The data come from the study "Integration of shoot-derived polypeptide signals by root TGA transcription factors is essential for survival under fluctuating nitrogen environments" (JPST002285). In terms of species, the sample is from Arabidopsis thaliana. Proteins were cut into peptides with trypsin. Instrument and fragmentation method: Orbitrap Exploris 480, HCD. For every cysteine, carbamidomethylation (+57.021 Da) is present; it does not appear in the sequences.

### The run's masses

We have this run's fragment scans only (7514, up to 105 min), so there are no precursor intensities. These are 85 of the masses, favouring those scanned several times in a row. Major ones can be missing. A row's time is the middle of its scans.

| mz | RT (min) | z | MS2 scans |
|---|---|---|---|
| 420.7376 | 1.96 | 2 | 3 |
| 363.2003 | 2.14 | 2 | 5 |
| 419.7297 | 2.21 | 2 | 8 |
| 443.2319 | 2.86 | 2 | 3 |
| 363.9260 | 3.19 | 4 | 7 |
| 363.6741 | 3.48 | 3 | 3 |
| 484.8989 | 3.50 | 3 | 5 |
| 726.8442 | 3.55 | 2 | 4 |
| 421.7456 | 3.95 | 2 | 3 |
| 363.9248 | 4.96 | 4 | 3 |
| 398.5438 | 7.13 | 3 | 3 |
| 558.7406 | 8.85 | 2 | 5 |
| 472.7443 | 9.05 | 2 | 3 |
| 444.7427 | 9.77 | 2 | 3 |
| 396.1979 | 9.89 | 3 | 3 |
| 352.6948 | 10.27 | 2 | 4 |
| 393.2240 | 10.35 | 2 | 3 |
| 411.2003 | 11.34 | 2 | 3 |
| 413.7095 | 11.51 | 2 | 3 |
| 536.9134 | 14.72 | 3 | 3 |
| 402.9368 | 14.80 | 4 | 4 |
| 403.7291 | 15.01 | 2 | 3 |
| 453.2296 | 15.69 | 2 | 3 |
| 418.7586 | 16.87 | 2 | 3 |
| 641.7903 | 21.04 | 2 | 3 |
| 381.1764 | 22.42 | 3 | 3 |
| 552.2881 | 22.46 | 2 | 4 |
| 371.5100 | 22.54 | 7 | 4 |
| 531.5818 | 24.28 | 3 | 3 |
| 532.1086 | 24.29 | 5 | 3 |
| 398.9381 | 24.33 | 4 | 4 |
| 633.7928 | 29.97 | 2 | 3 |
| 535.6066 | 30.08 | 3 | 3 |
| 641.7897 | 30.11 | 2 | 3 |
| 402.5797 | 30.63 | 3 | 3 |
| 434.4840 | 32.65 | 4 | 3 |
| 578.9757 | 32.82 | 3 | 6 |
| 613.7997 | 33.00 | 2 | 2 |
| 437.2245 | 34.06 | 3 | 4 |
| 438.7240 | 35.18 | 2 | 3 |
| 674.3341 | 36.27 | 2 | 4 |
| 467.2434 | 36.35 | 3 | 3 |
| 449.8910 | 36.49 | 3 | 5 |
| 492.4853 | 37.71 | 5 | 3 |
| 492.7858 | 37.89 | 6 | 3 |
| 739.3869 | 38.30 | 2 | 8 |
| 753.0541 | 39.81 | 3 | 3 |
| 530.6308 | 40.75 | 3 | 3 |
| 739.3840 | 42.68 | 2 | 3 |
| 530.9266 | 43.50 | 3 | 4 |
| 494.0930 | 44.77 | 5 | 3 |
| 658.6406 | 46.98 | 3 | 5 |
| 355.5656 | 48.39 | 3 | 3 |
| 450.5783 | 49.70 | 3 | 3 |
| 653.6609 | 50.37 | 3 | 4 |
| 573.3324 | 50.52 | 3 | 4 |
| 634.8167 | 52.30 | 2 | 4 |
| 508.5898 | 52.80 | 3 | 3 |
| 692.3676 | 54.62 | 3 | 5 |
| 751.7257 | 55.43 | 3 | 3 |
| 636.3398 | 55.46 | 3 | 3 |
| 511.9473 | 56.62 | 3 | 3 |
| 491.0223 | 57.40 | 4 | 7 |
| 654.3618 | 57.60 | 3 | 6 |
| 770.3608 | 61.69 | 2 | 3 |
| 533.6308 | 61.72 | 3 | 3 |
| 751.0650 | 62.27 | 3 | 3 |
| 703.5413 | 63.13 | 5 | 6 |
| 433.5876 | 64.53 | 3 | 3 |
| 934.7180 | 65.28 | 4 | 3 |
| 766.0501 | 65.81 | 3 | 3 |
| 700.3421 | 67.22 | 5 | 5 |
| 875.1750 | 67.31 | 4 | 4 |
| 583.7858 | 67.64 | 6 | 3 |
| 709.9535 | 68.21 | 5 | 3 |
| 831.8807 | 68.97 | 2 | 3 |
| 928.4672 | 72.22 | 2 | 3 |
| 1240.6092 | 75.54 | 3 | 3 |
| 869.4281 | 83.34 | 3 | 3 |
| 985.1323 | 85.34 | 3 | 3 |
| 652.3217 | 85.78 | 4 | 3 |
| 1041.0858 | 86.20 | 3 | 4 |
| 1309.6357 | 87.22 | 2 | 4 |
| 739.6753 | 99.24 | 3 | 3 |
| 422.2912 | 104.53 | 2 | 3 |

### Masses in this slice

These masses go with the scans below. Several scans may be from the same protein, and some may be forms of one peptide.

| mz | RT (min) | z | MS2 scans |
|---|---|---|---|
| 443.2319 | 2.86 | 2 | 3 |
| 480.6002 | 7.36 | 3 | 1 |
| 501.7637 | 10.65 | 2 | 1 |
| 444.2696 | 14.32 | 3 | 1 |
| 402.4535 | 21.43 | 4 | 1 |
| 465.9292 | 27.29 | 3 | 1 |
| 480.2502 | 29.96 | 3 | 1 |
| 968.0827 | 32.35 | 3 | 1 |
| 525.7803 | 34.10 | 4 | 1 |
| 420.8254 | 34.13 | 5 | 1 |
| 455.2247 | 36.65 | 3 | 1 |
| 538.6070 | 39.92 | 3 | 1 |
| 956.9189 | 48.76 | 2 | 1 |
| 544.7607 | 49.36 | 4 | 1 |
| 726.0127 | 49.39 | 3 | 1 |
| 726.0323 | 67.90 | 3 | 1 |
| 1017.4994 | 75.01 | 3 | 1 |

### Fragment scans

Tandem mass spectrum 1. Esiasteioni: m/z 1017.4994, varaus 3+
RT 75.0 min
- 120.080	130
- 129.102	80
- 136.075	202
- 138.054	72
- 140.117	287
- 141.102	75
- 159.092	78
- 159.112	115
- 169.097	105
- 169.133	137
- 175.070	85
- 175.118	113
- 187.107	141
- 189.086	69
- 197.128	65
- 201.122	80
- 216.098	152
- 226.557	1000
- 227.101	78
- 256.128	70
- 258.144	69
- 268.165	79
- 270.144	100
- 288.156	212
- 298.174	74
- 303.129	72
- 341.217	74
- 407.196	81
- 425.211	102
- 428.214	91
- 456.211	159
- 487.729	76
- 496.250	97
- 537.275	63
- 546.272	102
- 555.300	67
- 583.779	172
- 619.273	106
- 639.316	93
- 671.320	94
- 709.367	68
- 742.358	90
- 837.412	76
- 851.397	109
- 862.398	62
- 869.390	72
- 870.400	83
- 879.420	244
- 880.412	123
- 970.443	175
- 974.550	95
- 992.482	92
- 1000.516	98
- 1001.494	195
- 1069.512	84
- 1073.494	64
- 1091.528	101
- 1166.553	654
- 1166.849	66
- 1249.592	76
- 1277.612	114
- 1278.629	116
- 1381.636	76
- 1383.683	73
Best match: QSSGLYSLSSVVSVTSSSQPVTCNVAHPAT (0.90)
Peak labels: {"1166.553": "y11", "288.156": "y3", "136.075": "immonium Y", "970.443": "y9", "583.779": "y11 2+", "456.211": "b5-NH3", "216.098": "b2", "1278.629": "b13-NH3", "1277.612": "b13-H2O", "851.397": "y8-H2O", "619.273": "b6-NH3", "425.211": "y4", "1091.528": "b11-H2O", "270.144": "y3-H2O", "496.250": "y5", "671.320": "internal-PVTCNV", "992.482": "b10-H2O", "1069.512": "y10", "1381.636": "y13", "298.174": "internal-PVT", "869.390": "y8", "303.129": "b3", "258.144": "internal-SGL", "709.367": "y7"}

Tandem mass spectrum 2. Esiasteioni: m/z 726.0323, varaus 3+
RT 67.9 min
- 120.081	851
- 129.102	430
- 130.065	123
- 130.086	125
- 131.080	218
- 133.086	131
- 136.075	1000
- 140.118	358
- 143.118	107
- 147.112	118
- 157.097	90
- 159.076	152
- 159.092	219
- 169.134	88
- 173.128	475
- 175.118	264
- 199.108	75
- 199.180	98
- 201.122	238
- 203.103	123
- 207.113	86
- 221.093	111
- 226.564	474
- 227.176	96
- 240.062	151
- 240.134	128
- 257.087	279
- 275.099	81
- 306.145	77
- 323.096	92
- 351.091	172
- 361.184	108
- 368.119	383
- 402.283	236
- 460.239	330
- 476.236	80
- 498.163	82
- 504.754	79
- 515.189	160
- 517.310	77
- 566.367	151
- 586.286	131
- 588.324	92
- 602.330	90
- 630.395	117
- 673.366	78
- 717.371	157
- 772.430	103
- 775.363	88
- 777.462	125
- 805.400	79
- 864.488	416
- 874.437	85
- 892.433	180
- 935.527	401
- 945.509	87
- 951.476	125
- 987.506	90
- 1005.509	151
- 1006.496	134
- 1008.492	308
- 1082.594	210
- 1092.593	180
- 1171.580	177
Best match: SAFEKLESIYGSFEKPSEK (0.99)
From: Large ribosomal subunit protein uL4y (RPL4D, P49691) (or a close relative)
Peak labels: {"136.075": "immonium Y", "120.081": "immonium F", "129.102": "y1-H2O", "460.239": "y4", "1008.492": "y9", "131.080": "a2", "892.433": "b8", "1171.580": "y10", "717.371": "y6", "159.076": "b2", "1005.509": "b9", "1006.496": "b18-H2O 2+", "586.286": "y10 2+", "130.086": "y1-NH3", "951.476": "y8", "147.112": "y1", "588.324": "y5", "987.506": "b9-H2O", "874.437": "b8-H2O", "476.236": "y8 2+", "805.400": "b7", "504.754": "y9 2+", "306.145": "b3"}

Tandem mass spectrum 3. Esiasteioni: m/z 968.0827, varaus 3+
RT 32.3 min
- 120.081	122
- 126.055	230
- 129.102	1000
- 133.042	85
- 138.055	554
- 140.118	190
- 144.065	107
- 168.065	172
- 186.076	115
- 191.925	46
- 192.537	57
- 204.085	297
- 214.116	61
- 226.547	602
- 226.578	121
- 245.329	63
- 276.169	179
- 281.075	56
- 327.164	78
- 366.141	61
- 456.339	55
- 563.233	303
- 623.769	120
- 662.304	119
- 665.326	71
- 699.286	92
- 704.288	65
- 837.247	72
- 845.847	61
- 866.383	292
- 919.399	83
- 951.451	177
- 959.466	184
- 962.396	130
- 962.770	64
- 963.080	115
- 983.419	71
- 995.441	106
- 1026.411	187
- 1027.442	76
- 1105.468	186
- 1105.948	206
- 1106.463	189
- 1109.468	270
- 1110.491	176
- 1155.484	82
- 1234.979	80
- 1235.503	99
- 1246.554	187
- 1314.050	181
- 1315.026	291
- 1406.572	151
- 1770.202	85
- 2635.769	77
Best match: FKGTCVSASNCANVCHNEGFVGGNCR (0.90)
From: Defensin-like protein 2 (PDF2.2, Q39182)
Peak labels: {"563.233": "y5", "866.383": "y8", "1109.468": "y10", "1026.411": "y18 2+", "1246.554": "y11", "1105.468": "y20 2+", "1314.050": "y24 2+", "276.169": "b2", "1406.572": "y12", "962.396": "prec-NH3 3+", "120.081": "immonium F", "623.769": "y11 2+", "662.304": "y6", "995.441": "y9", "133.042": "immonium C(cam)", "1234.979": "y22 2+", "214.116": "internal-VGG", "845.847": "y15 2+"}

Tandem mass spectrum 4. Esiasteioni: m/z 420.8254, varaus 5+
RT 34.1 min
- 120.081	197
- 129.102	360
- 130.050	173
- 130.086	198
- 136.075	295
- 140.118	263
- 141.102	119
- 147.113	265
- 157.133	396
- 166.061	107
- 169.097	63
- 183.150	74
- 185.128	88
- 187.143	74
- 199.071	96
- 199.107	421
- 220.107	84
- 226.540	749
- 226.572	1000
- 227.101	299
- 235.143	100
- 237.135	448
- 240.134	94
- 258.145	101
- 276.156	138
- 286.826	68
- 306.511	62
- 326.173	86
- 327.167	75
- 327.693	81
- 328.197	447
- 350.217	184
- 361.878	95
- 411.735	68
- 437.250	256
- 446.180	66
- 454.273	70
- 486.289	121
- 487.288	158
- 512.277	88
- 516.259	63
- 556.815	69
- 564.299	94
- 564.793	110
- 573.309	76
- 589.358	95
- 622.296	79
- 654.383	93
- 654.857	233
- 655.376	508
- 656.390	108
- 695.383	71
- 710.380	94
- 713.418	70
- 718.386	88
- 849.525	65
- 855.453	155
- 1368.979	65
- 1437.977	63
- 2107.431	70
Best match: VHISEPEPEVKHESLLEK (0.99)
From: Dehydrin ERD14 (ERD14, P42763)
Peak labels: {"237.135": "b2", "129.102": "y1-H2O", "147.113": "y1", "437.250": "b4", "654.857": "y11 2+", "130.086": "y1-NH3", "350.217": "b3", "855.453": "y7", "276.156": "y2", "258.145": "y2-H2O", "589.358": "y5", "710.380": "y12-H2O 2+", "512.277": "y13 3+", "718.386": "y6", "326.173": "internal-PEV"}

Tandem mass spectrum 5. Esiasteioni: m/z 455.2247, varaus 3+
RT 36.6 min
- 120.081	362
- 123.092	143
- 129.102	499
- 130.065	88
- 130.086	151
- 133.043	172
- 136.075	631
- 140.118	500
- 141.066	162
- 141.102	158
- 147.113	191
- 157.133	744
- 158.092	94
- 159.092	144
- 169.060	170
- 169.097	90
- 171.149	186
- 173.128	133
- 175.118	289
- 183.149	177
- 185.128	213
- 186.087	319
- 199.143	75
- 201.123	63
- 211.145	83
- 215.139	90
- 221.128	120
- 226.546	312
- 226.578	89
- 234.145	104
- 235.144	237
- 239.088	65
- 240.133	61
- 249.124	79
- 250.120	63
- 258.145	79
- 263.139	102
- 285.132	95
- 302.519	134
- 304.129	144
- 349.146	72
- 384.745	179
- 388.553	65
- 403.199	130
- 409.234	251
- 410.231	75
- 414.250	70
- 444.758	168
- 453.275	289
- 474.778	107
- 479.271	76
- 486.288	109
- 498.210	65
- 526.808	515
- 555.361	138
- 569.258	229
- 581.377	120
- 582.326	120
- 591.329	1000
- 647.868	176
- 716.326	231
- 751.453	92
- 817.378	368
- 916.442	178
Best match: ANYVVTFCPHR (0.99)
From: Thaumatin-like protein (AXX17_At1g67870, A0A178W659)
Peak labels: {"136.075": "immonium Y", "817.378": "y6", "120.081": "immonium F", "186.087": "b2", "175.118": "y1", "409.234": "y3", "716.326": "y5", "569.258": "y4", "916.442": "y7", "133.043": "immonium C(cam)", "169.060": "b2-NH3", "285.132": "y4 2+", "158.092": "a2", "349.146": "b3"}

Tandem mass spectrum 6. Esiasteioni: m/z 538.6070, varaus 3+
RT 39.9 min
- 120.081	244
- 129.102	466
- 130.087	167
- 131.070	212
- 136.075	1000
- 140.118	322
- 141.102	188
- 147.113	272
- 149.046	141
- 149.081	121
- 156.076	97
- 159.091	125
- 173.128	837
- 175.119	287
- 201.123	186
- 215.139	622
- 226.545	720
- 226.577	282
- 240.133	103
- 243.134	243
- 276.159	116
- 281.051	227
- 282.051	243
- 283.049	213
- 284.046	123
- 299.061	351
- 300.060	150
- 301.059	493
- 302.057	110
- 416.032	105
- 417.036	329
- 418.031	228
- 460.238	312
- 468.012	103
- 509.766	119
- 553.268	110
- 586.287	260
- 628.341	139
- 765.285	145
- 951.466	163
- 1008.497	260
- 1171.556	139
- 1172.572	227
Against scan 2, the neutral mass is about 562.28 Da lighter. Shared peaks include scan 2's y1, y4, y8, y9, y10 and y10 2+.
Best match: LESIYGSFEKPSEK (0.99)
From: Large ribosomal subunit protein uL4y (RPL4D, P49691) (or a close relative)
Peak labels: {"136.075": "immonium Y", "215.139": "a2", "129.102": "y1-H2O", "460.238": "y4", "147.113": "y1", "586.287": "y10 2+", "1008.497": "y9", "120.081": "immonium F", "243.134": "b2", "130.087": "y1-NH3", "951.466": "y8", "1171.556": "y10", "276.159": "y2"}

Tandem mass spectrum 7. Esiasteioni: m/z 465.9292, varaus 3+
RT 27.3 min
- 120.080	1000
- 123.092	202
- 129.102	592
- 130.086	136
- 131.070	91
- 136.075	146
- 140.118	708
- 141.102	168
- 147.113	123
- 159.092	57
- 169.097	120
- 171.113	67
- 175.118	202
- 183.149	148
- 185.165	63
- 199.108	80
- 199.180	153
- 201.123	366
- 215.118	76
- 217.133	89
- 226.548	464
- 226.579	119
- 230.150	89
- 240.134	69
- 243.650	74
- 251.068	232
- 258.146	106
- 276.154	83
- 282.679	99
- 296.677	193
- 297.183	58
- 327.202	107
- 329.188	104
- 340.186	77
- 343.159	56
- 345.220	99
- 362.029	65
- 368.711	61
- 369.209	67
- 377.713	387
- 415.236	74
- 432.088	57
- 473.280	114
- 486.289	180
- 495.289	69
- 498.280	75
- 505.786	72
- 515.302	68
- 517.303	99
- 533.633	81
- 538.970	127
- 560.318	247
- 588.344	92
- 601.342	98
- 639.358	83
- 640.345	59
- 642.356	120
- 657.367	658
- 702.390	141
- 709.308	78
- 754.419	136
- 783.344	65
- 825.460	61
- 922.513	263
Best match: FPTKPAPPSQAVR (0.99)
From: RGG repeats nuclear RNA binding protein C (RGGC, Q9LVT8)
Peak labels: {"120.080": "immonium F", "657.367": "y6", "377.713": "y7 2+", "922.513": "y9", "560.318": "y5", "175.118": "y1", "754.419": "y7", "642.356": "b6", "473.280": "y4", "327.202": "internal-PTK", "329.188": "y6 2+", "345.220": "y3", "517.303": "y10-NH3 2+", "217.133": "a2", "639.358": "y6-H2O", "495.289": "internal-PTKPA", "825.460": "y8", "368.711": "y7-H2O 2+", "640.345": "y6-NH3"}

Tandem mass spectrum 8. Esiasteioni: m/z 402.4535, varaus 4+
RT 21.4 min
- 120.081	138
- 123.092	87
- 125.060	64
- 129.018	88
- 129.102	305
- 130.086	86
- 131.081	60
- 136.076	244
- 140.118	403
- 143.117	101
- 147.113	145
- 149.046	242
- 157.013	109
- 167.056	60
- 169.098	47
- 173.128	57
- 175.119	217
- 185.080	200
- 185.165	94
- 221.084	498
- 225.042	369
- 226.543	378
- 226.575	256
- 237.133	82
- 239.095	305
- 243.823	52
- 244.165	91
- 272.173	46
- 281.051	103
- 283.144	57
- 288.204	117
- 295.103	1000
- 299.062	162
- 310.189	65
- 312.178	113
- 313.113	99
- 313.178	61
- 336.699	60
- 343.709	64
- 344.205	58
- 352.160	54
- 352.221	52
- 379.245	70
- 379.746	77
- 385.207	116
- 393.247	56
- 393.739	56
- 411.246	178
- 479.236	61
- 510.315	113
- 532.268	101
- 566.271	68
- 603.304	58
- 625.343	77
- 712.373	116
Best match: IGGHGGLSTDSDVVHR (0.90)
From: Endoplasmin homolog (HSP90-7, Q9STX5)
Peak labels: {"175.119": "y1", "411.246": "y3", "712.373": "y6", "312.178": "y2", "510.315": "y4", "143.117": "a2", "625.343": "y5", "479.236": "b6", "313.178": "y5 2+"}

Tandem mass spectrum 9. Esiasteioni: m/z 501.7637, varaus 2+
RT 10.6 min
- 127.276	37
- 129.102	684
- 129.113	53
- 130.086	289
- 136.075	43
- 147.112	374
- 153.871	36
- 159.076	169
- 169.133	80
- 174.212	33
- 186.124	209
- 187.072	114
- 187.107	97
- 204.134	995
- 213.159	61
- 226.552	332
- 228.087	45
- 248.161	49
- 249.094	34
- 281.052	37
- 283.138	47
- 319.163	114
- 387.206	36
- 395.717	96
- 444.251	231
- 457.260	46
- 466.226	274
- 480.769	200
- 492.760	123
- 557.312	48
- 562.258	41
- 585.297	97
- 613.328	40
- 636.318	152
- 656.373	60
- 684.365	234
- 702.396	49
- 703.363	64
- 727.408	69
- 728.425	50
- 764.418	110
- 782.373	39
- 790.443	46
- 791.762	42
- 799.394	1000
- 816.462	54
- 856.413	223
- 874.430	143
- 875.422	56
Best match: DAIREVDGK (0.99)
From: Serine/arginine-rich splicing factor RSZ22A (RSZ22A, Q9SJA6)
Peak labels: {"799.394": "b7", "204.134": "y2", "129.102": "y1-H2O", "147.112": "y1", "130.086": "y1-NH3", "684.365": "b6", "444.251": "y8 2+", "856.413": "b8", "186.124": "y2-H2O", "159.076": "a2", "492.760": "prec-H2O 2+", "187.072": "b2", "319.163": "y3", "585.297": "b5", "187.107": "y2-NH3", "703.363": "y6", "656.373": "a6", "816.462": "y7", "129.113": "immonium R", "782.373": "b7-NH3"}

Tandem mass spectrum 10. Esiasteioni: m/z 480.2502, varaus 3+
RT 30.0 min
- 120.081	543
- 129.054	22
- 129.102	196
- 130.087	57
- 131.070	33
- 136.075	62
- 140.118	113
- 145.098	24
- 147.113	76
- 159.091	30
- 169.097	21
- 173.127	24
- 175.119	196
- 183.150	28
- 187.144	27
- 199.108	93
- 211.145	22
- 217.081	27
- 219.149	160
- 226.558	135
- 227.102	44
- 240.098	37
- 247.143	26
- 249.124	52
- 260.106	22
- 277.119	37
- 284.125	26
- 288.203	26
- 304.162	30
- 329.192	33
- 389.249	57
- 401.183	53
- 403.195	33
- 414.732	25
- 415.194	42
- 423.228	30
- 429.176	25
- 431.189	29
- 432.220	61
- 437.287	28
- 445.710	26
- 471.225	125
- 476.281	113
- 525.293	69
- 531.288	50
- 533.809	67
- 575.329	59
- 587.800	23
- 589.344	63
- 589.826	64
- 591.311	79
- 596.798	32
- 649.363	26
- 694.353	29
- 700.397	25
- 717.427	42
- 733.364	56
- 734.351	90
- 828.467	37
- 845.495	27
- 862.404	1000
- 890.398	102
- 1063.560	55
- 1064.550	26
Best match: VFESMQQLSNKK (0.99)
From: RGG repeats nuclear RNA binding protein C (RGGC, Q9LVT8) (or a close relative)
Peak labels: {"120.081": "immonium F", "129.102": "y1-H2O", "219.149": "a2", "476.281": "y4", "147.113": "y1", "130.087": "y1-NH3", "389.249": "y3", "1063.560": "y9", "717.427": "y6", "828.467": "y7-NH3", "596.798": "y10 2+", "845.495": "y7", "247.143": "b2", "700.397": "y6-NH3", "414.732": "y7-NH3 2+", "587.800": "y10-H2O 2+"}

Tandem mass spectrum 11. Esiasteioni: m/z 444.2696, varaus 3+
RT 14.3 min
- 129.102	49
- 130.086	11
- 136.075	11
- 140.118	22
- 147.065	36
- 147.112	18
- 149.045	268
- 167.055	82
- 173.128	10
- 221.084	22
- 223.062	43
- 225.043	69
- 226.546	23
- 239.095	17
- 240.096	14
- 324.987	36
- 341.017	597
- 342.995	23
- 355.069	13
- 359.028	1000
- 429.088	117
Best match: KTVTKEEALAIK (0.60)
From: Large ribosomal subunit protein uL4z (RPL4A, Q9SF40), if the peptide is right
Peak labels: {"129.102": "y1-H2O", "147.112": "y1", "130.086": "y1-NH3"}

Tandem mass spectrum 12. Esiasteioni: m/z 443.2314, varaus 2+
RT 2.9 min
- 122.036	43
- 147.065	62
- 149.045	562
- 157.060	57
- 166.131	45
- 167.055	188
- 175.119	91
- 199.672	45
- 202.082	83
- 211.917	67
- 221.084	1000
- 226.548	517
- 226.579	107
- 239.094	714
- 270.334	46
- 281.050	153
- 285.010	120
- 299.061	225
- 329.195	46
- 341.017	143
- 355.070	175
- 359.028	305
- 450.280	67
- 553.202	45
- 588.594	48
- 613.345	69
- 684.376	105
Best match: SNAYFKR (0.90)
From: Large ribosomal subunit protein uL18z (RPL5A, Q8LBI1) (or a close relative)
Peak labels: {"684.376": "y5", "175.119": "y1", "202.082": "b2", "613.345": "y4", "450.280": "y3"}

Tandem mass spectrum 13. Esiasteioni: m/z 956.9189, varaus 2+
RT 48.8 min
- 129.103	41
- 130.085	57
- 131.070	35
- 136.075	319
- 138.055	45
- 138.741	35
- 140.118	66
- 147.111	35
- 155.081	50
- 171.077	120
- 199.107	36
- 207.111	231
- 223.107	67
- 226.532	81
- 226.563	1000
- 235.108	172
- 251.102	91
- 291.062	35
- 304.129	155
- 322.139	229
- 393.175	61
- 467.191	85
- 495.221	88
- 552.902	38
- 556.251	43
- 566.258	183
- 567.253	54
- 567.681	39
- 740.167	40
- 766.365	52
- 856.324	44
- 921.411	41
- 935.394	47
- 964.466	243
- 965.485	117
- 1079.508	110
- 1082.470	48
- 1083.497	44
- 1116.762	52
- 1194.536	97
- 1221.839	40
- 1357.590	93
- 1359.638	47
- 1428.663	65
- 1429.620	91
Best match: AYSYAYDDPTSIATCSK (0.99)
From: Thaumatin-like protein (AXX17_At1g67870, A0A178W659)
Peak labels: {"136.075": "immonium Y", "964.466": "y9", "207.111": "a2", "322.139": "b3", "566.258": "y5", "235.108": "b2", "304.129": "b3-H2O", "1079.508": "y10", "1194.536": "y11", "1357.590": "y12", "251.102": "internal-YS", "495.221": "y4", "467.191": "b4-H2O", "223.107": "internal-YS-CO", "130.085": "y1-NH3", "766.365": "y7", "556.251": "b5", "921.411": "y16 2+", "129.103": "y1-H2O", "199.107": "internal-PT", "147.111": "y1"}

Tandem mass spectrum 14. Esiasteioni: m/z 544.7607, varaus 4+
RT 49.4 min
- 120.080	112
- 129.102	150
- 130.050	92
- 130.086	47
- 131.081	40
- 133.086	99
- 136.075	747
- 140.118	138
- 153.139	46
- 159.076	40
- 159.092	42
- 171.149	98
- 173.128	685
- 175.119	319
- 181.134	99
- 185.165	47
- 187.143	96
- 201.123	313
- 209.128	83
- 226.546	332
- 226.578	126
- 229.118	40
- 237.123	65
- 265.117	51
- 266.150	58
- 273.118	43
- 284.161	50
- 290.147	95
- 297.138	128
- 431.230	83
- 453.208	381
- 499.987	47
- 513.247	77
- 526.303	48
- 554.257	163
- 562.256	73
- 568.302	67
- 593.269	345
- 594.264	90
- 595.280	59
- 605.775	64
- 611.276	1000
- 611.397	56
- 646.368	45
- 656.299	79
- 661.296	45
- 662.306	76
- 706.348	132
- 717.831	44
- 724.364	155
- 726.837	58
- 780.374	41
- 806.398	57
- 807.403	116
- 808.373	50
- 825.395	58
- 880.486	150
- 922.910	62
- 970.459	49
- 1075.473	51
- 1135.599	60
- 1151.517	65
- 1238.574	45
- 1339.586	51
Best match: ISLDDTKHDYYTIGTYDR (0.99)
From: Beta-fructofuranosidase, insoluble isoenzyme CWINV1 (CWINV1, Q43866)
Peak labels: {"611.276": "y5", "136.075": "immonium Y", "173.128": "a2", "453.208": "y3", "593.269": "y5-H2O", "175.119": "y1", "201.123": "b2", "554.257": "y4", "724.364": "y6", "706.348": "y6-H2O", "297.138": "y5-H2O 2+", "807.403": "y7-H2O", "290.147": "y2", "513.247": "b9 2+", "237.123": "internal-YT-CO", "1151.517": "y9", "922.910": "y15-H2O 2+", "726.837": "b12 2+", "825.395": "y7", "265.117": "internal-YT", "808.373": "y7-NH3", "970.459": "y8-H2O", "717.831": "b12-H2O 2+", "273.118": "y2-NH3", "131.081": "internal-GT-CO", "159.076": "internal-GT", "229.118": "internal-LD"}

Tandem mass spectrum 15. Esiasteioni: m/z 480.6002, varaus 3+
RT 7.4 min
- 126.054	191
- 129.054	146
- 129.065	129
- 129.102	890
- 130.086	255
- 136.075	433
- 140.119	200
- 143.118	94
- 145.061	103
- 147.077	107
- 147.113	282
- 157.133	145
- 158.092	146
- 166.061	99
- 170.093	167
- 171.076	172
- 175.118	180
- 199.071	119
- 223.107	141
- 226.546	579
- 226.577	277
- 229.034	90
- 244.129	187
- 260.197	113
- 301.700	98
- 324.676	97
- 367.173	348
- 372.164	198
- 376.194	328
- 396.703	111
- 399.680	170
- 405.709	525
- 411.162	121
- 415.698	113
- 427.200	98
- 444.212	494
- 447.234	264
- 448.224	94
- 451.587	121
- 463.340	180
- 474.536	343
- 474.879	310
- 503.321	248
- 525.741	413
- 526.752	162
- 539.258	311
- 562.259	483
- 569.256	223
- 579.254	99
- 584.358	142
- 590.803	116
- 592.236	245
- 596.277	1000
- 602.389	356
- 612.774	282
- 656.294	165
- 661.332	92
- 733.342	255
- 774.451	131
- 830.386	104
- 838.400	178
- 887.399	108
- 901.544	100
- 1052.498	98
Best match: SGEHKEGIVDKIK (0.99)
From: Dehydrin HIRD11 (HIRD11, Q9SLJ2)
Peak labels: {"129.102": "y1-H2O", "602.389": "y5", "539.258": "b5", "147.113": "y1", "130.086": "y1-NH3", "503.321": "y4", "838.400": "b8", "526.752": "b10 2+", "411.162": "b4", "451.587": "y12 3+", "590.803": "b11 2+", "260.197": "y2", "145.061": "b2", "901.544": "y8", "301.700": "y5 2+", "1052.498": "b10"}

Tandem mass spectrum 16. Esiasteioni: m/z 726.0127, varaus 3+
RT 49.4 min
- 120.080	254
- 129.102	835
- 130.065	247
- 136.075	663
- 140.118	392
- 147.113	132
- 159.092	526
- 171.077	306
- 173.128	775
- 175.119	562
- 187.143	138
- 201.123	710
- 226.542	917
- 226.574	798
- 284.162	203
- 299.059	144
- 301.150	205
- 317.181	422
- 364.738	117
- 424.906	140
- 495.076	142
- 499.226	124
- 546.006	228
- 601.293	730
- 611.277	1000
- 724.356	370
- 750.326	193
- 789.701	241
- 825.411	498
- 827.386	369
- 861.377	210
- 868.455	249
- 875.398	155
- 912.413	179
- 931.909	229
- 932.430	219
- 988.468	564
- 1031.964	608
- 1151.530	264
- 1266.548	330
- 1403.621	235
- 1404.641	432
Same neutral mass as scan 14, at another charge and at about the same time. The peaks in common include that scan's b2, y1, y5, y6, y7 and y9.
Best match: ISLDDTKHDYYTIGTYDR (0.99)
From: Beta-fructofuranosidase, insoluble isoenzyme CWINV1 (CWINV1, Q43866)
Peak labels: {"611.277": "y5", "173.128": "a2", "201.123": "b2", "136.075": "immonium Y", "1031.964": "y17 2+", "988.468": "y8", "175.119": "y1", "825.411": "y7", "724.356": "y6", "1266.548": "y10", "1151.530": "y9", "1403.621": "y11", "931.909": "y15 2+"}

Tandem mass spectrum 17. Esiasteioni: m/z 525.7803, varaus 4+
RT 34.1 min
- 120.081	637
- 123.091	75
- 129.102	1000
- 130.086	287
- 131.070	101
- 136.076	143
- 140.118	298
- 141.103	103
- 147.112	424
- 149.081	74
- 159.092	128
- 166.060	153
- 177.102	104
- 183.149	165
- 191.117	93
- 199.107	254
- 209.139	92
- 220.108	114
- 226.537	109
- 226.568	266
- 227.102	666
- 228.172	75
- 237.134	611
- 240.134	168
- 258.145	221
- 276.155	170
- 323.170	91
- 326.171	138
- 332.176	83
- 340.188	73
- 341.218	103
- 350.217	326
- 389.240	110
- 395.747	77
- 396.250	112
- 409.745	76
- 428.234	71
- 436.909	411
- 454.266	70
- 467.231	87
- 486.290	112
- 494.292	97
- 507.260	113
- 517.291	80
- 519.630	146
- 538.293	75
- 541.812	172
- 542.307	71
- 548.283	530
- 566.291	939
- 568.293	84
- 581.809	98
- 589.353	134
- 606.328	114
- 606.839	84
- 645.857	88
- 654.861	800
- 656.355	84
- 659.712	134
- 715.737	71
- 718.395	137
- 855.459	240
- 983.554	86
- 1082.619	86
The same neutral mass as scan 4, in a different charge state and at about the same time. Shared peaks include that scan's b2, b3, y1, y2, y5, y6, y7 and y11 2+.
Best match: VHISEPEPEVKHESLLEK (0.99)
From: Dehydrin ERD14 (ERD14, P42763)
Peak labels: {"129.102": "y1-H2O", "566.291": "b5", "654.861": "y11 2+", "227.102": "internal-EP", "237.134": "b2", "548.283": "b5-H2O", "147.112": "y1", "436.909": "y11 3+", "350.217": "b3", "130.086": "y1-NH3", "199.107": "internal-EP-CO", "855.459": "y7", "258.145": "y2-H2O", "541.812": "y9 2+", "276.155": "y2", "326.171": "internal-PEV", "718.395": "y6", "589.353": "y5", "606.328": "y10 2+", "389.240": "y3", "209.139": "a2", "323.170": "b6-H2O 2+", "645.857": "y11-H2O 2+", "983.554": "y8", "1082.619": "y9", "332.176": "b6 2+", "228.172": "internal-VK", "538.293": "a5", "428.234": "y7 2+", "454.266": "internal-PEVK"}

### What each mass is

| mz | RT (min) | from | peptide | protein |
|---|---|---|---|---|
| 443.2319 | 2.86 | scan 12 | SNAYFKR | RPL5A (or a close relative) |
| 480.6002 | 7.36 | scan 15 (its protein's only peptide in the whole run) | SGEHKEGIVDKIK | HIRD11 (rests on one peptide) |
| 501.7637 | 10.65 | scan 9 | DAIREVDGK | RSZ22A |
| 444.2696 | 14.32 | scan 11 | KTVTKEEALAIK (uncertain) | RPL4A, if the peptide is right |
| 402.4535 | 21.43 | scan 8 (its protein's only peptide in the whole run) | IGGHGGLSTDSDVVHR | HSP90-7 (rests on one peptide) |
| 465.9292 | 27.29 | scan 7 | FPTKPAPPSQAVR | RGGC |
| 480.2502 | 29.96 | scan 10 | VFESMQQLSNKK | RGGC (or a close relative) |
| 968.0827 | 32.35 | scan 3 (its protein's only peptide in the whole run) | FKGTCVSASNCANVCHNEGFVGGNCR | PDF2.2 (rests on one peptide) |
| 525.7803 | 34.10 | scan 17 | VHISEPEPEVKHESLLEK | ERD14 |
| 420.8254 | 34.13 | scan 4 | VHISEPEPEVKHESLLEK | ERD14 |
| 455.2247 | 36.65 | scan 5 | ANYVVTFCPHR | Thaumatin-like protein (A0A178W659) |
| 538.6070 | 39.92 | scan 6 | LESIYGSFEKPSEK | RPL4D (or a close relative) |
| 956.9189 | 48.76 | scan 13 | AYSYAYDDPTSIATCSK | Thaumatin-like protein (A0A178W659) |
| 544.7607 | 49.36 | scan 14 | ISLDDTKHDYYTIGTYDR | CWINV1 |
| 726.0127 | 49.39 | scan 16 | ISLDDTKHDYYTIGTYDR | CWINV1 |
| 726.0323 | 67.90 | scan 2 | SAFEKLESIYGSFEKPSEK | RPL4D (or a close relative) |
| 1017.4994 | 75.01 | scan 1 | QSSGLYSLSSVVSVTSSSQPVTCNVAHPAT | - |

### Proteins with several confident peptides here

- Scans 2 and 6: 2 peptides of Large ribosomal subunit protein uL4y (RPL4D, P49691). These scans cover residues 262-280 of its 407 residues. Each could also come from a close relative.
- Scans 5 and 13: 2 peptides of Thaumatin-like protein (AXX17_At1g67870, A0A178W659). These scans cover residues 235-262 of its 264 residues.
- Scans 7 and 10: 2 peptides of RGG repeats nuclear RNA binding protein C (RGGC, Q9LVT8). These scans cover residues 43-55 and 261-272 of its 357 residues. 1 of the peptides could also come from a close relative.